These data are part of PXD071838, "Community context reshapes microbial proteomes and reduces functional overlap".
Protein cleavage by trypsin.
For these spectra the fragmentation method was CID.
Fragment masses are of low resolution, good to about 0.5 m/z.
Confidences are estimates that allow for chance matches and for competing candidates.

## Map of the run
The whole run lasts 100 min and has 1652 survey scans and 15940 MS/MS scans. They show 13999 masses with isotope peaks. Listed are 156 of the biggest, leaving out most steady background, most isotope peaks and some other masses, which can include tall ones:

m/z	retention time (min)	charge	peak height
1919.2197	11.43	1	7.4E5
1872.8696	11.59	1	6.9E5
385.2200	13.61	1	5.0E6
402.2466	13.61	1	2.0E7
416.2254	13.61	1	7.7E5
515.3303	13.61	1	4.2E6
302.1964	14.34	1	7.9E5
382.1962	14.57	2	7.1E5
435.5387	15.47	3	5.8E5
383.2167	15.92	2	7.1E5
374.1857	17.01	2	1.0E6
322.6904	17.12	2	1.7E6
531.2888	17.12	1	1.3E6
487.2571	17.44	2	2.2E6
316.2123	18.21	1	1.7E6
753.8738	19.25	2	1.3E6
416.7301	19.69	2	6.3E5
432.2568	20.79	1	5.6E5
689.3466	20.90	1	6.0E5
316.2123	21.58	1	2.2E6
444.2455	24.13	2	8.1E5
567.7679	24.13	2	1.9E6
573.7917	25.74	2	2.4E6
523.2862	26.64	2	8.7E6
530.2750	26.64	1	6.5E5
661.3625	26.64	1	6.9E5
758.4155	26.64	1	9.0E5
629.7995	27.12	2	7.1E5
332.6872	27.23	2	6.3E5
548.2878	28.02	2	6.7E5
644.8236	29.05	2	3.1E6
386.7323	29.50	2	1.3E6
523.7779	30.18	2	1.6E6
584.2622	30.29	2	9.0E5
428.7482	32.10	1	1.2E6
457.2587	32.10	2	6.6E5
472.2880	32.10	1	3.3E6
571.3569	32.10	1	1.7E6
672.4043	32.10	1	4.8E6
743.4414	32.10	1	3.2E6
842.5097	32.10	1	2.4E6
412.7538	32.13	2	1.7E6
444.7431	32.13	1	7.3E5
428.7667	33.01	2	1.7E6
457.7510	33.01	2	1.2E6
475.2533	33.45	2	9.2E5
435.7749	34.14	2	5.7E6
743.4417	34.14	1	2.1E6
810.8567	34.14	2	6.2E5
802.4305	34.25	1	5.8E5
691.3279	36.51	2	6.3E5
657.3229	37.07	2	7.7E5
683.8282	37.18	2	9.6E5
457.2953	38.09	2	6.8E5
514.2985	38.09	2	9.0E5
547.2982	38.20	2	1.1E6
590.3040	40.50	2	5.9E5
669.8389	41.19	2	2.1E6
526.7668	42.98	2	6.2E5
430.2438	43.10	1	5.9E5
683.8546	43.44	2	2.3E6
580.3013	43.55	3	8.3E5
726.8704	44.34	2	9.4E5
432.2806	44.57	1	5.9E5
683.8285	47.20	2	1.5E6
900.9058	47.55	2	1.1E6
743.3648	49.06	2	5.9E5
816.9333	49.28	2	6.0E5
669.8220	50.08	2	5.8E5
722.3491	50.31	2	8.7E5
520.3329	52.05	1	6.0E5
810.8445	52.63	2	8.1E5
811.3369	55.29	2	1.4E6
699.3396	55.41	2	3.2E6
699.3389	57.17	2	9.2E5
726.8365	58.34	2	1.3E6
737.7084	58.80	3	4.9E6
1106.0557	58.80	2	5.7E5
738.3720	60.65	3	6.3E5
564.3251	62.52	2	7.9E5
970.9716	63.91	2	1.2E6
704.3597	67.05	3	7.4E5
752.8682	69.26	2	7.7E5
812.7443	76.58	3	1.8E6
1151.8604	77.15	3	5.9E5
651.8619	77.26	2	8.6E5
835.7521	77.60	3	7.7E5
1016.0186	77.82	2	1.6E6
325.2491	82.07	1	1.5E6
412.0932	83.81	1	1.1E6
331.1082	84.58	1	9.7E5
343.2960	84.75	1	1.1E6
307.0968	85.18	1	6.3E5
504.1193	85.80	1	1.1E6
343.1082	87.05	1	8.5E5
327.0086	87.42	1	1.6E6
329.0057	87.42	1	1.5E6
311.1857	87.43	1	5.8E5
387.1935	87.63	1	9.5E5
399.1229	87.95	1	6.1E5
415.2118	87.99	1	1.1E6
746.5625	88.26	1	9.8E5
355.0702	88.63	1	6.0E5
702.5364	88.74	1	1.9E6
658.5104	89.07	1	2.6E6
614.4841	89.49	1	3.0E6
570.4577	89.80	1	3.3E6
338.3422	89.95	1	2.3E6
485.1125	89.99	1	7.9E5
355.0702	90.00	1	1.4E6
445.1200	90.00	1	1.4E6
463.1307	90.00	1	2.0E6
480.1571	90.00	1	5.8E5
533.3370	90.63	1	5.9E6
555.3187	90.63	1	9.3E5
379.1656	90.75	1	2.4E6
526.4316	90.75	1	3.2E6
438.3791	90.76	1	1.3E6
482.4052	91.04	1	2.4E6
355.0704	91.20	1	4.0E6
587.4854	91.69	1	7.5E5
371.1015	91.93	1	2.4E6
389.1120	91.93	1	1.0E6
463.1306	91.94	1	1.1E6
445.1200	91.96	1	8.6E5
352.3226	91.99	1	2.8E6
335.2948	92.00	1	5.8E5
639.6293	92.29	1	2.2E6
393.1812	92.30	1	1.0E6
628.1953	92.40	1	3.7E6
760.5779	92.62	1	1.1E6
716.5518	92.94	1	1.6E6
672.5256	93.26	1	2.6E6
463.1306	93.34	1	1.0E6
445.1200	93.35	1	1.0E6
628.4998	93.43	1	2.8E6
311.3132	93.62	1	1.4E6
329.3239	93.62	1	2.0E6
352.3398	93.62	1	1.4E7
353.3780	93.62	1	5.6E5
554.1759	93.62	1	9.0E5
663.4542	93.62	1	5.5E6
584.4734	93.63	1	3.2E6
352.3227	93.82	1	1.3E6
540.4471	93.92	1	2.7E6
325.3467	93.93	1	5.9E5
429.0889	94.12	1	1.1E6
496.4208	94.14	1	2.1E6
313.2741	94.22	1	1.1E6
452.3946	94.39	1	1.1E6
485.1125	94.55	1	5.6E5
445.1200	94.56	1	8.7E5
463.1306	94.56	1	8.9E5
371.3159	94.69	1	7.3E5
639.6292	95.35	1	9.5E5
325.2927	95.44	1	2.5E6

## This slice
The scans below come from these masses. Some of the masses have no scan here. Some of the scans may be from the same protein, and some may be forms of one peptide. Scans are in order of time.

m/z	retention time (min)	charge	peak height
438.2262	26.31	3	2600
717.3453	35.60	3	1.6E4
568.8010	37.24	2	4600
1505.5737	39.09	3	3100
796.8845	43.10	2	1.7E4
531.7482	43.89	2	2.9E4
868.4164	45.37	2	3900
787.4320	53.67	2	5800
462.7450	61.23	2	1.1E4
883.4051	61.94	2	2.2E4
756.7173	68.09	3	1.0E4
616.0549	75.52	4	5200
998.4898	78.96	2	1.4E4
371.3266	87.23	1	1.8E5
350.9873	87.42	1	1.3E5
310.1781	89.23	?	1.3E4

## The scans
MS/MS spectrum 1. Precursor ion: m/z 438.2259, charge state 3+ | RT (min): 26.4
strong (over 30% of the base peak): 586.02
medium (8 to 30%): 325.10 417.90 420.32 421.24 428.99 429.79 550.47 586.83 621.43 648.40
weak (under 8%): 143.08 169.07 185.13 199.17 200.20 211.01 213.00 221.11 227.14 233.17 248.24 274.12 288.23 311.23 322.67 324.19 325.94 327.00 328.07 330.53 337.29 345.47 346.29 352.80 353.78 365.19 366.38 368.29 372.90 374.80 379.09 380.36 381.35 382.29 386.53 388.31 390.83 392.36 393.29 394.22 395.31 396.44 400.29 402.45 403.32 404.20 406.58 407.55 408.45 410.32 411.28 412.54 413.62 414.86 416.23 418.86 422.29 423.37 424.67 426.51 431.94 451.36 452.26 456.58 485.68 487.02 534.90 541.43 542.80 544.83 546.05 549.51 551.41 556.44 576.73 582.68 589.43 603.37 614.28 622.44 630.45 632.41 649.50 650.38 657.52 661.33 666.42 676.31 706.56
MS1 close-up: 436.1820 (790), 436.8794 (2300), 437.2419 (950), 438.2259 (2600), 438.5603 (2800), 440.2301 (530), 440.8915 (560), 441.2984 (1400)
Fragment ions: 288.23: y2 +IR | 451.36: y3 +Y | 586.02: y10^2 | 621.43: y11^2 +A | 143.08: b2 +AA | 648.40: b7-H2O | 325.10: b4-H2O or b7-H2O^2 | 550.47: y4 or y9^2 | 452.26: y3 iso1 | 649.50: b7-H2O iso1
Sequence: AAAEHEGPVYIR
P(correct): 99%
Protein: Transketolase (SAMN02745229_00876, A0A1M5V571, Butyrivibrio fibrisolvens)

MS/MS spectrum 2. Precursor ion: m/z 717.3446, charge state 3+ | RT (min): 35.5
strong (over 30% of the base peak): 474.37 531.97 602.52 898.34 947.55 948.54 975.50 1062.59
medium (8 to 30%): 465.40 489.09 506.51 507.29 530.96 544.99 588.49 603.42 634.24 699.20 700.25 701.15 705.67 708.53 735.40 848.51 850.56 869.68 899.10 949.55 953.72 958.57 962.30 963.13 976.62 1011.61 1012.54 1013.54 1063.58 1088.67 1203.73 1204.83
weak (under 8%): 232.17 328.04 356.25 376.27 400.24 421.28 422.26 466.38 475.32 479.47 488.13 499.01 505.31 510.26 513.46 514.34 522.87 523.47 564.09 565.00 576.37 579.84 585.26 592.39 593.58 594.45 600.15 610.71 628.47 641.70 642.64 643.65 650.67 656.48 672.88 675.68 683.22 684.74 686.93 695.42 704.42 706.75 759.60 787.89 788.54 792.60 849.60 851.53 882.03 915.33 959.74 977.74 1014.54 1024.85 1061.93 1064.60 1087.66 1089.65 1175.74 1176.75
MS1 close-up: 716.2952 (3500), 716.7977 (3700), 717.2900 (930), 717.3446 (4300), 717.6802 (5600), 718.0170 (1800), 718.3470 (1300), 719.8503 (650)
Fragment ions: 376.27: y4 | 505.31: y5 +E | 735.40: y7 +TE | 850.56: y8 +D | 947.55: y9 +P | 474.37: y9^2 | 1062.59: y10 +D | 531.97: y10^2 | 1175.74: y11 +I | 588.49: y11^2 | 869.68: y16^2 | 898.34: y17^2 +G | 962.30: y18^2 +Q | 356.25: b3 +LNQ | 576.37: b5 +GY | 704.42: b6 +K | 975.50: b9 +DGV | 1088.67: b10 +I | 544.99: b10^2 | 1203.73: b11 +D | 602.52: b11^2 | 708.53: b13^2 +PD | 958.57: b9-NH3 | 848.51: a8 | 851.53: y8 iso1 | 948.54: y9 iso1 | 959.74: b9-NH3 iso1 | 976.62: b9 iso1 | 1063.58: y10 iso1 | 1089.65: b10 iso1 | 1204.83: b11 iso1
Sequence: LNQGYKDGVIDPDTEEAGTK
P(correct): 99%
Protein: Multiple sugar transport system substrate-binding protein (SAMN02745229_00753, A0A1M5UV39, Butyrivibrio fibrisolvens)

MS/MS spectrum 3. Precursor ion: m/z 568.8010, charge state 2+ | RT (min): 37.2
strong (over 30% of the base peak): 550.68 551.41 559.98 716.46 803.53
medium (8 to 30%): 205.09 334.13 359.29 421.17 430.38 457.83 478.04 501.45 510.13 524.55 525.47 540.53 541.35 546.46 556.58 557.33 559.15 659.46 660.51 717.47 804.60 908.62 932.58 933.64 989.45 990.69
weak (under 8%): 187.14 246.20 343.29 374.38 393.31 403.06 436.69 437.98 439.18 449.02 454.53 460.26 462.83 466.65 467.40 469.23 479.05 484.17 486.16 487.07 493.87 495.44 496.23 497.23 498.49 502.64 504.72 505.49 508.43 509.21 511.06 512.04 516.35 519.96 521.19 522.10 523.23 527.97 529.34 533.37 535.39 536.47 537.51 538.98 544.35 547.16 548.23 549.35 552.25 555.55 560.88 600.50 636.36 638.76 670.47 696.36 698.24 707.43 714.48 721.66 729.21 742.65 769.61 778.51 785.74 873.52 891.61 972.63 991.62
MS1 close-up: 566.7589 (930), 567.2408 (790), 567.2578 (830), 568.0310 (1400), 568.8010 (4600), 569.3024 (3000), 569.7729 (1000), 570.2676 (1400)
Fragment ions: 246.20: y2 +VK | 359.29: y3 +L | 430.38: y4 +A | 501.45: y5 +A | 659.46: y7 +SA | 716.46: y8 +G | 803.53: y9 +S | 932.58: y10 +E | 989.45: y11 +G | 205.09: b2 +FG | 334.13: b3 +E | 421.17: b4 +S | 636.36: b7 +GSA | 707.43: b8 +A | 457.83: y10-H2O^2 | 187.14: b2-H2O | 460.26: b5-H2O | 873.52: b10-H2O | 559.98: prec-H2O^2 | 660.51: y7 iso1 | 717.47: y8 iso1 | 804.60: y9 iso1 | 933.64: y10 iso1
Sequence: FGESGSAAALVK
P(correct): 99%
Protein: Transketolase (SAMN02745229_00876, A0A1M5V571, Butyrivibrio fibrisolvens)

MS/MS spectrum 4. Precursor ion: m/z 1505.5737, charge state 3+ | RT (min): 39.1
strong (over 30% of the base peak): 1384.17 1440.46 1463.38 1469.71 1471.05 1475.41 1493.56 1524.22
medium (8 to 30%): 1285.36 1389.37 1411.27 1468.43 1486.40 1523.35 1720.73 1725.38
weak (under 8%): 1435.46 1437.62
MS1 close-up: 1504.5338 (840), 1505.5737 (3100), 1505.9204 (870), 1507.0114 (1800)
Fragment ions: nothing assigned
Sequence: unknown

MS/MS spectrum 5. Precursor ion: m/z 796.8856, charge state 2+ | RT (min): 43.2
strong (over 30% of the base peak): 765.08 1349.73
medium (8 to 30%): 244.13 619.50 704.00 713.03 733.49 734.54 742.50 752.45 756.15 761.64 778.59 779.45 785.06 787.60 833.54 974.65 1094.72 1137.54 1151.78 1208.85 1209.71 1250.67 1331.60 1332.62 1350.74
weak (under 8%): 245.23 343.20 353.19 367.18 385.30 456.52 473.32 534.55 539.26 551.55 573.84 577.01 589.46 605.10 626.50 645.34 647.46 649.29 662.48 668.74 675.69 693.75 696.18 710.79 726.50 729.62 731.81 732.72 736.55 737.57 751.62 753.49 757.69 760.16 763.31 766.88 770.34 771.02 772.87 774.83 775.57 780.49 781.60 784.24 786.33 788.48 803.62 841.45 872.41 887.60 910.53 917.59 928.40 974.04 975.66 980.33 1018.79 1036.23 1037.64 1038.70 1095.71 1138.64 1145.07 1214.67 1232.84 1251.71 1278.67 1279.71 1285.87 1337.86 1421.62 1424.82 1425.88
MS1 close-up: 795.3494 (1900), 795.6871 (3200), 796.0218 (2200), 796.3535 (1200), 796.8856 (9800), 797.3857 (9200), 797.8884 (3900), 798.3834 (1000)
Fragment ions: 244.13: y2 +PK | 456.52: y4 +LV | 619.50: y5 +Y | 734.54: y6 +D | 833.54: y7 +V | 1037.64: y9 +GM[Oxidation] | 1094.72: y10 +G | 1151.78: y11 +G | 1208.85: y12 +G | 1337.86: y13 +E | 1424.82: y14 +S | 713.03: y14^2 | 761.64: y15^2 +P | 385.30: b4 | 974.65: b11 | 1137.54: b12 +Y | 1250.67: b13 +L | 1349.73: b14 +V | 704.00: y14-H2O^2 | 752.45: y15-H2O^2 | 742.50: b9-H2O | 841.45: b10-H2O | 975.66: b11 iso1 | 1095.71: y10 iso1 | 1138.64: b12 iso1 | 1209.71: y12 iso1 | 1251.71: b13 iso1 | 1350.74: b14 iso1 | 1425.88: y14 iso1
Sequence: APSEGGGGM[Oxidation]VDYLVPK
P(correct): 99%
Protein: Arabinogalactan oligomer / maltooligosaccharide transport system permease protein (SAMN02745229_03144, A0A1M6BEH7, Butyrivibrio fibrisolvens)

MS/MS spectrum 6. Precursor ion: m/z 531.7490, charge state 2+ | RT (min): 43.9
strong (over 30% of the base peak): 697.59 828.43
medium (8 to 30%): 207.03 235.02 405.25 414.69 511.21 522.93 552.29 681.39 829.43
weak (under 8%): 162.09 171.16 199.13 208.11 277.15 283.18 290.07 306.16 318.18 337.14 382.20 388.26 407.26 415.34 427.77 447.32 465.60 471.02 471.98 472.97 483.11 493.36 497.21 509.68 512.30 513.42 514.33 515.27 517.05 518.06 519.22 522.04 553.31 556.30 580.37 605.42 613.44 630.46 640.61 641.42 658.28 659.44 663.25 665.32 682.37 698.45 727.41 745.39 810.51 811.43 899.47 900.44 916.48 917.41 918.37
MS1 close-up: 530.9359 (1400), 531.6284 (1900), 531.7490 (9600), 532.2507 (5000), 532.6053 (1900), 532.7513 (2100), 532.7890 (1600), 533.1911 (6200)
Fragment ions: 552.29: y4 | 828.43: y6 +YI | 414.69: y6^2 | 899.47: y7 +A | 235.02: b2 +YA | 511.21: b4 +YI | 405.25: y3-H2O | 207.03: a2 | 522.93: prec-H2O^2 | 512.30: b4 iso1 | 553.31: y4 iso1 | 829.43: y6 iso1 | 900.44: y7 iso1
Sequence: YAYIETM[Oxidation]R
P(correct): 80%
Protein: Uncharacterized protein (CGS58_13235, A0A2A7AM39, Faecalibacterium prausnitzii), if the peptide is right

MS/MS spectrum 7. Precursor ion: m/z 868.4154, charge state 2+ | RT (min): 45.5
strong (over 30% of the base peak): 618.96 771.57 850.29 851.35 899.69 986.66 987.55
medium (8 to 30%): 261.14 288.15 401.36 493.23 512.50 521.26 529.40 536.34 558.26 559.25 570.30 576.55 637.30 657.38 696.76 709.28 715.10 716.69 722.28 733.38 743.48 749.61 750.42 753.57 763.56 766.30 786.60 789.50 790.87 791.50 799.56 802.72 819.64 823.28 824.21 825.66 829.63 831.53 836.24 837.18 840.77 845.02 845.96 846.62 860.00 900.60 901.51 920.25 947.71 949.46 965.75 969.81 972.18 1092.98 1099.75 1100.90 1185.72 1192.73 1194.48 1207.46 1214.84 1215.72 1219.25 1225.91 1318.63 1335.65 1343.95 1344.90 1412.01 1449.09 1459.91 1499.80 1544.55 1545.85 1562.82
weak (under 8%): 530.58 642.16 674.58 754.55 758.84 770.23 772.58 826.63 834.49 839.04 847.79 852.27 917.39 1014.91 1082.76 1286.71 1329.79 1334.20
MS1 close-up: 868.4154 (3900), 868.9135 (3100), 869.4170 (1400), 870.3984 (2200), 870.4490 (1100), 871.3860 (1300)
Fragment ions: 401.36: y3 +LLR | 529.40: y4 +Q | 657.38: y5 +Q | 771.57: y6 +N | 899.69: y7 +Q | 986.66: y8 +S | 1099.75: y9 +L | 1214.84: y10 +D | 637.30: b5 | 750.42: b6 +L | 1335.65: b11 | 753.57: y6-H2O | 1082.76: y9-NH3 | 261.14: b2-NH3 | 733.38: b6-NH3 | 1318.63: b11-NH3 | 530.58: y4 iso1 | 772.58: y6 iso1 | 900.60: y7 iso1 | 987.55: y8 iso1 | 1100.90: y9 iso1 | 1215.72: y10 iso1
Sequence: YNDEDLSQNQQLLR
P(correct): 99%
Protein: Alpha-mannosidase (PRMUPPPA20_27060, A0AA37I3R4, Xylanibacter ruminicola)

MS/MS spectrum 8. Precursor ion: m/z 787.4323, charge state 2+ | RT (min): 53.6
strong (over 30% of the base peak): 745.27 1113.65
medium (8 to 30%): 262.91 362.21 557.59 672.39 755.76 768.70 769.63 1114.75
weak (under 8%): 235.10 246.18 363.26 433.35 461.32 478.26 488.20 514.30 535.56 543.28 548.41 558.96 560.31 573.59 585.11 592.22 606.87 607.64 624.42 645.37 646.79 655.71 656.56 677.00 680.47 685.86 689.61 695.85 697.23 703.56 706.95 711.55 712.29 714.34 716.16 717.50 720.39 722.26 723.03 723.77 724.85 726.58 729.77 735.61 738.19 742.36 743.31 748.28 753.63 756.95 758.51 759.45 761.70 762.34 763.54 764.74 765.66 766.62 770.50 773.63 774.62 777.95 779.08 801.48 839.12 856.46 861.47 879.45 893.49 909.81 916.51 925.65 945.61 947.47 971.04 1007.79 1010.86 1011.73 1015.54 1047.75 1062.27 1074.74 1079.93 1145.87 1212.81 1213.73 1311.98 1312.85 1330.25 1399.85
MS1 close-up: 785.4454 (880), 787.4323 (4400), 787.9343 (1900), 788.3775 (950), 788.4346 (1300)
Fragment ions: 246.18: y2 +AR | 672.39: y6 | 801.48: y7 +E | 1113.65: y10 +PTN | 557.59: y10^2 | 606.87: y11^2 +V | 362.21: b3 +VYV | 461.32: b4 +V | 1399.85: b13 | 235.10: a2 | 433.35: a4 | 363.26: b3 iso1 | 1114.75: y10 iso1
Sequence: VYVVPTNEELAIAR
P(correct): 99%
Protein: Acetate kinase (ackA, A0A1M5T9Y3, Butyrivibrio fibrisolvens)

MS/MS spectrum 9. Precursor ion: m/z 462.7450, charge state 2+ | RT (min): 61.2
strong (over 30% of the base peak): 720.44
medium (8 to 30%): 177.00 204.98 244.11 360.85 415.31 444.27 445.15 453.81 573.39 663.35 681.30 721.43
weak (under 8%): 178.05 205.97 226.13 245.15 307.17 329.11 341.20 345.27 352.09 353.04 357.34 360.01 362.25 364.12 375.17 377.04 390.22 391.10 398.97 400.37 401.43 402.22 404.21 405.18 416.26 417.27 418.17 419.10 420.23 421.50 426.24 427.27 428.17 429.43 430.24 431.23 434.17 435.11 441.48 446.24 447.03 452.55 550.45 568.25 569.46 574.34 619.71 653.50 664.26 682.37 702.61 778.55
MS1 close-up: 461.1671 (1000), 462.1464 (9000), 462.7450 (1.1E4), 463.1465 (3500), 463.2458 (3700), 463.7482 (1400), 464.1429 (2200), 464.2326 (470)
Fragment ions: 244.11: y2 +PK | 357.34: y3 +I | 573.39: y5 +DT | 720.44: y6 +F | 360.85: y6^2 | 434.17: y7^2 +F | 204.98: b2 +GF | 352.09: b3 +F | 568.25: b5 +DT | 681.30: b6 +I | 226.13: y2-H2O | 663.35: b6-H2O | 177.00: a2 | 453.81: prec-H2O^2 | 353.04: b3 iso1 | 574.34: y5 iso1 | 664.26: b6-H2O iso1 | 682.37: b6 iso1 | 721.43: y6 iso1
Sequence: GFFDTIPK
P(correct): 99%
Protein: Arabinogalactan oligomer / maltooligosaccharide transport system permease protein (SAMN02745229_03144, A0A1M6BEH7, Butyrivibrio fibrisolvens)

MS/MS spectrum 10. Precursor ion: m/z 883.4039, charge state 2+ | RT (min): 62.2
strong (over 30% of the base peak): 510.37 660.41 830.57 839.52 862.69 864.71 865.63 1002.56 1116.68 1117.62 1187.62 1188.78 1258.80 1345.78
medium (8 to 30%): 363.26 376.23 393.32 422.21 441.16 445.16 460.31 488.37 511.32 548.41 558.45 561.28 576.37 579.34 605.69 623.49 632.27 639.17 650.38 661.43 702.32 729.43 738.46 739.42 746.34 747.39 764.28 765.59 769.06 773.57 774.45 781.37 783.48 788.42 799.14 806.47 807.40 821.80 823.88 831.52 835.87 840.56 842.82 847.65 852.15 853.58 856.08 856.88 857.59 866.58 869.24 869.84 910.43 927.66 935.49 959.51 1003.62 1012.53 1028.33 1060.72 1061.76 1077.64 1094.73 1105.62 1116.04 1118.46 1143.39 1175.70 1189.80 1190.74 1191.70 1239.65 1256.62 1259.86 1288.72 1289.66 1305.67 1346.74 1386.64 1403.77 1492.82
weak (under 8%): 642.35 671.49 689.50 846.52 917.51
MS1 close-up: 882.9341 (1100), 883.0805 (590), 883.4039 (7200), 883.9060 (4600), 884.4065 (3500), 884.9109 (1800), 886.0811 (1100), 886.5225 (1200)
Fragment ions: 363.26: y3 +TSR | 510.37: y4 +F | 623.49: y5 +L | 738.46: y6 +D | 839.52: y7 +T | 1002.56: y8 +Y | 1116.68: y9 +N | 1187.62: y10 +A | 1258.80: y11 +A | 1345.78: y12 +S | 783.48: y14^2 +GY | 579.34: b6 | 650.38: b7 +A | 1256.62: b12 | 1403.77: b13 +F | 561.28: b6-H2O | 632.27: b7-H2O | 910.43: b9-NH3 | 1239.65: b12-NH3 | 1386.64: b13-NH3 | 393.32: a4 | 511.32: y4 iso1 | 739.42: y6 iso1 | 840.56: y7 iso1 | 1003.62: y8 iso1 | 1117.62: y9 iso1 | 1188.78: y10 iso1 | 1259.86: y11 iso1 | 1346.74: y12 iso1
Sequence: AEGYSAANYTDLFTSR
P(correct): 99%
Protein: Iron(III) transport system permease protein (SAMN02745229_03481, A0A1M6D9Z7, Butyrivibrio fibrisolvens)

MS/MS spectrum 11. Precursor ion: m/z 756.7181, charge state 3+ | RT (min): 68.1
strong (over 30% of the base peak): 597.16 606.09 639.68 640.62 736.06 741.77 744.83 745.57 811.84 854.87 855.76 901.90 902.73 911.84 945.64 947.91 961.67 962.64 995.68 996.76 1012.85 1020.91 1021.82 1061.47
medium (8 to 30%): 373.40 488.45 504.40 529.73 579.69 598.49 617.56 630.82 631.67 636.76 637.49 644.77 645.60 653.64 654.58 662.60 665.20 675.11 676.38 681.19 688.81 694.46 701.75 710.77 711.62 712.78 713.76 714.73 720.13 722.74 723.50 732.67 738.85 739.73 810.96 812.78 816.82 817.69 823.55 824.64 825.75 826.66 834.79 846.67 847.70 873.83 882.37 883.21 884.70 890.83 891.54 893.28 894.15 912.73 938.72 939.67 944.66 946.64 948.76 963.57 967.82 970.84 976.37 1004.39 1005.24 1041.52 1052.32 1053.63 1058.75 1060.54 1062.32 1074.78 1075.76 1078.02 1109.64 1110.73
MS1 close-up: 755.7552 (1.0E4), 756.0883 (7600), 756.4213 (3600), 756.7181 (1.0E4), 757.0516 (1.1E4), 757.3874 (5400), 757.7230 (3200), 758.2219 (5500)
Fragment ions: 745.57: y6 | 711.62: y12^2 | 597.16: b10^2 | 1061.47: b18^2 | 947.91: b16^2 or y16^2
Sequence: DEKDFNPLSFTLDDKELIK isolated at M+1
P(correct): 90%
Protein: Uncharacterized conserved protein, contains ParB-like and HNH nuclease domains (SAMN05216462_1456, A0A1H4B121, Xylanibacter ruminicola)

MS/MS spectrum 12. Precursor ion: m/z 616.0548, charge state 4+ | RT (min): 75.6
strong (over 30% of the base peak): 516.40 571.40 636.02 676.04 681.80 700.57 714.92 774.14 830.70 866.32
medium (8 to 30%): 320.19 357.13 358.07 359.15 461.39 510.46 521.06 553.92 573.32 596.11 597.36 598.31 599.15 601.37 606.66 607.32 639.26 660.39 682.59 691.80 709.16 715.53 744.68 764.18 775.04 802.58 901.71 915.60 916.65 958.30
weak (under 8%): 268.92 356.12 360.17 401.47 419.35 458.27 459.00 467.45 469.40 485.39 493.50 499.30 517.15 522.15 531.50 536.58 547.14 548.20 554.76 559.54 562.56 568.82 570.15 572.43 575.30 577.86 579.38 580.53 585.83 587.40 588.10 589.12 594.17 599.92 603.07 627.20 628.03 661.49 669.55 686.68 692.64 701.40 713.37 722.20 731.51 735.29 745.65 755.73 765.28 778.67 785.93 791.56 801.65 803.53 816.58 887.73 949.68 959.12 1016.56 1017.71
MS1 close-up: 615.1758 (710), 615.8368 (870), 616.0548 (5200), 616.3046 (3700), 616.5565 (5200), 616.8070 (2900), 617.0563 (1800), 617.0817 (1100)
Fragment ions: 571.40: y10^2 | 636.02: y11^2 +E | 700.57: y12^2 +E | 774.14: y13^2 +F | 516.40: y13^3 | 830.70: y14^2 +I | 866.32: y15^2 +A | 901.71: y16^2 +A | 958.30: y17^2 +I | 639.26: y17^3 | 681.80: y18^3 +Q | 714.92: y19^3 +V | 320.19: b3 +DGF | 547.14: b5 +VQ | 660.39: b6 +I | 731.51: b7 +A | 802.58: b8 +A | 915.60: b9 +I | 661.49: b6 iso1 | 803.53: b8 iso1 | 916.65: b9 iso1
Sequence: DGFVQIAAIFEETANNEKEHAK
P(correct): 99%
Protein: Rubrerythrin family protein (E7101_07840, A0A9D5P092, Xylanibacter ruminicola)

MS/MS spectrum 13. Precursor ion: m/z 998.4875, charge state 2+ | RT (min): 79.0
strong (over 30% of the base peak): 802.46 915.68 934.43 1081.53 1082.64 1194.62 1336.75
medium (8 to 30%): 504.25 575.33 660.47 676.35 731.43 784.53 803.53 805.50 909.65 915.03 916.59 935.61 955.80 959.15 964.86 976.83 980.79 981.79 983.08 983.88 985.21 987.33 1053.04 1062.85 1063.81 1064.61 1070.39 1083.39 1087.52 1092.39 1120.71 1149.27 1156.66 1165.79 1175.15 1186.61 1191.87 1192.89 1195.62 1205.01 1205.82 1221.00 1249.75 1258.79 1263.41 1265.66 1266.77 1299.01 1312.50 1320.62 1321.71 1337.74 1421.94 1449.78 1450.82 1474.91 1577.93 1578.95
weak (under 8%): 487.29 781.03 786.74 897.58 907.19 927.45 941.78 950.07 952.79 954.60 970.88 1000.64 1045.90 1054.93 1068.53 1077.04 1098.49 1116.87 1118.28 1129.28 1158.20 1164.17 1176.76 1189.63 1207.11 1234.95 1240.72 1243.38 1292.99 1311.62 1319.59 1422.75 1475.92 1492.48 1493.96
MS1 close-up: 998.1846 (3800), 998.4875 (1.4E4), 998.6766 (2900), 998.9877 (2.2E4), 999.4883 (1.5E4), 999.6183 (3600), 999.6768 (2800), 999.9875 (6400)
Against scan 12, the neutral mass is about 465.23 Da lighter. Shared peaks include scan 12's b6, b7, b8 and b9.
Fragment ions: 504.25: y4 | 575.33: y5 +A | 676.35: y6 +T | 805.50: y7 +E | 934.43: y8 +E | 1081.53: y9 +F | 1194.62: y10 +I | 1265.66: y11 +A | 1336.75: y12 +A | 1449.78: y13 +I | 1577.93: y14 +Q | 660.47: b6 | 731.43: b7 +A | 802.46: b8 +A | 915.68: b9 +I | 1320.62: b12 +FEE | 487.29: y4-NH3 | 1319.59: y12-NH3 | 784.53: b8-H2O | 897.58: b9-H2O | 803.53: b8 iso1 | 916.59: b9 iso1 | 935.61: y8 iso1 | 1082.64: y9 iso1 | 1195.62: y10 iso1 | 1266.77: y11 iso1 | 1321.71: b12 iso1 | 1337.74: y12 iso1 | 1450.82: y13 iso1 | 1578.95: y14 iso1
Sequence: DGFVQIAAIFEETANNEK
P(correct): 99%
Protein: Rubrerythrin family protein (E7101_07840, A0A9D5P092, Xylanibacter ruminicola)

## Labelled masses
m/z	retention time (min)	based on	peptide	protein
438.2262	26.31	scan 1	AAAEHEGPVYIR	Transketolase (A0A1M5V571)
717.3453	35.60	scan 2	LNQGYKDGVIDPDTEEAGTK	Multiple sugar transport system substrate-binding protein (A0A1M5UV39)
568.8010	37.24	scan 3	FGESGSAAALVK	Transketolase (A0A1M5V571)
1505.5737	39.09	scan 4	unassigned	-
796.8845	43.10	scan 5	APSEGGGGM[Oxidation]VDYLVPK	Arabinogalactan oligomer / maltooligosaccharide transport system permease protein (A0A1M6BEH7)
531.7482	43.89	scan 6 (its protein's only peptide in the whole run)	YAYIETM[Oxidation]R (uncertain)	Uncharacterized protein (A0A2A7AM39), if the peptide is right (rests on one peptide)
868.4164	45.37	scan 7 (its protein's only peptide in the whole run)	YNDEDLSQNQQLLR	Alpha-mannosidase (A0AA37I3R4) (rests on one peptide)
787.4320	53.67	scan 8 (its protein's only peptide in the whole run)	VYVVPTNEELAIAR	ackA (rests on one peptide)
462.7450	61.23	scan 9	GFFDTIPK	Arabinogalactan oligomer / maltooligosaccharide transport system permease protein (A0A1M6BEH7)
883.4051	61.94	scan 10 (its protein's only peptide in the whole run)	AEGYSAANYTDLFTSR	Iron(III) transport system permease protein (A0A1M6D9Z7) (rests on one peptide)
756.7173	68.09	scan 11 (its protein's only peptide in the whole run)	DEKDFNPLSFTLDDKELIK isolated at M+1	Uncharacterized conserved protein, contains ParB-like and HNH nuclease domains (A0A1H4B121) (rests on one peptide)
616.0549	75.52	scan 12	DGFVQIAAIFEETANNEKEHAK	Rubrerythrin family protein (A0A9D5P092)
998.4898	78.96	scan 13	DGFVQIAAIFEETANNEK	Rubrerythrin family protein (A0A9D5P092)
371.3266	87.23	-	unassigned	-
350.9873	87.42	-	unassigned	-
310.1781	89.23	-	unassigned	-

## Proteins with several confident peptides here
- Scans 1 and 3: 2 peptides of Transketolase (SAMN02745229_00876, A0A1M5V571, Butyrivibrio fibrisolvens). These scans cover residues 153-164 and 284-295 of its 313 residues.
- Scans 5 and 9: 2 peptides of Arabinogalactan oligomer / maltooligosaccharide transport system permease protein (SAMN02745229_03144, A0A1M6BEH7, Butyrivibrio fibrisolvens). These scans cover residues 43-58 and 169-176 of its 289 residues.
- Scans 12 and 13: 2 peptides of Rubrerythrin family protein (E7101_07840, A0A9D5P092, Xylanibacter ruminicola). These scans cover residues 37-58 of its 180 residues.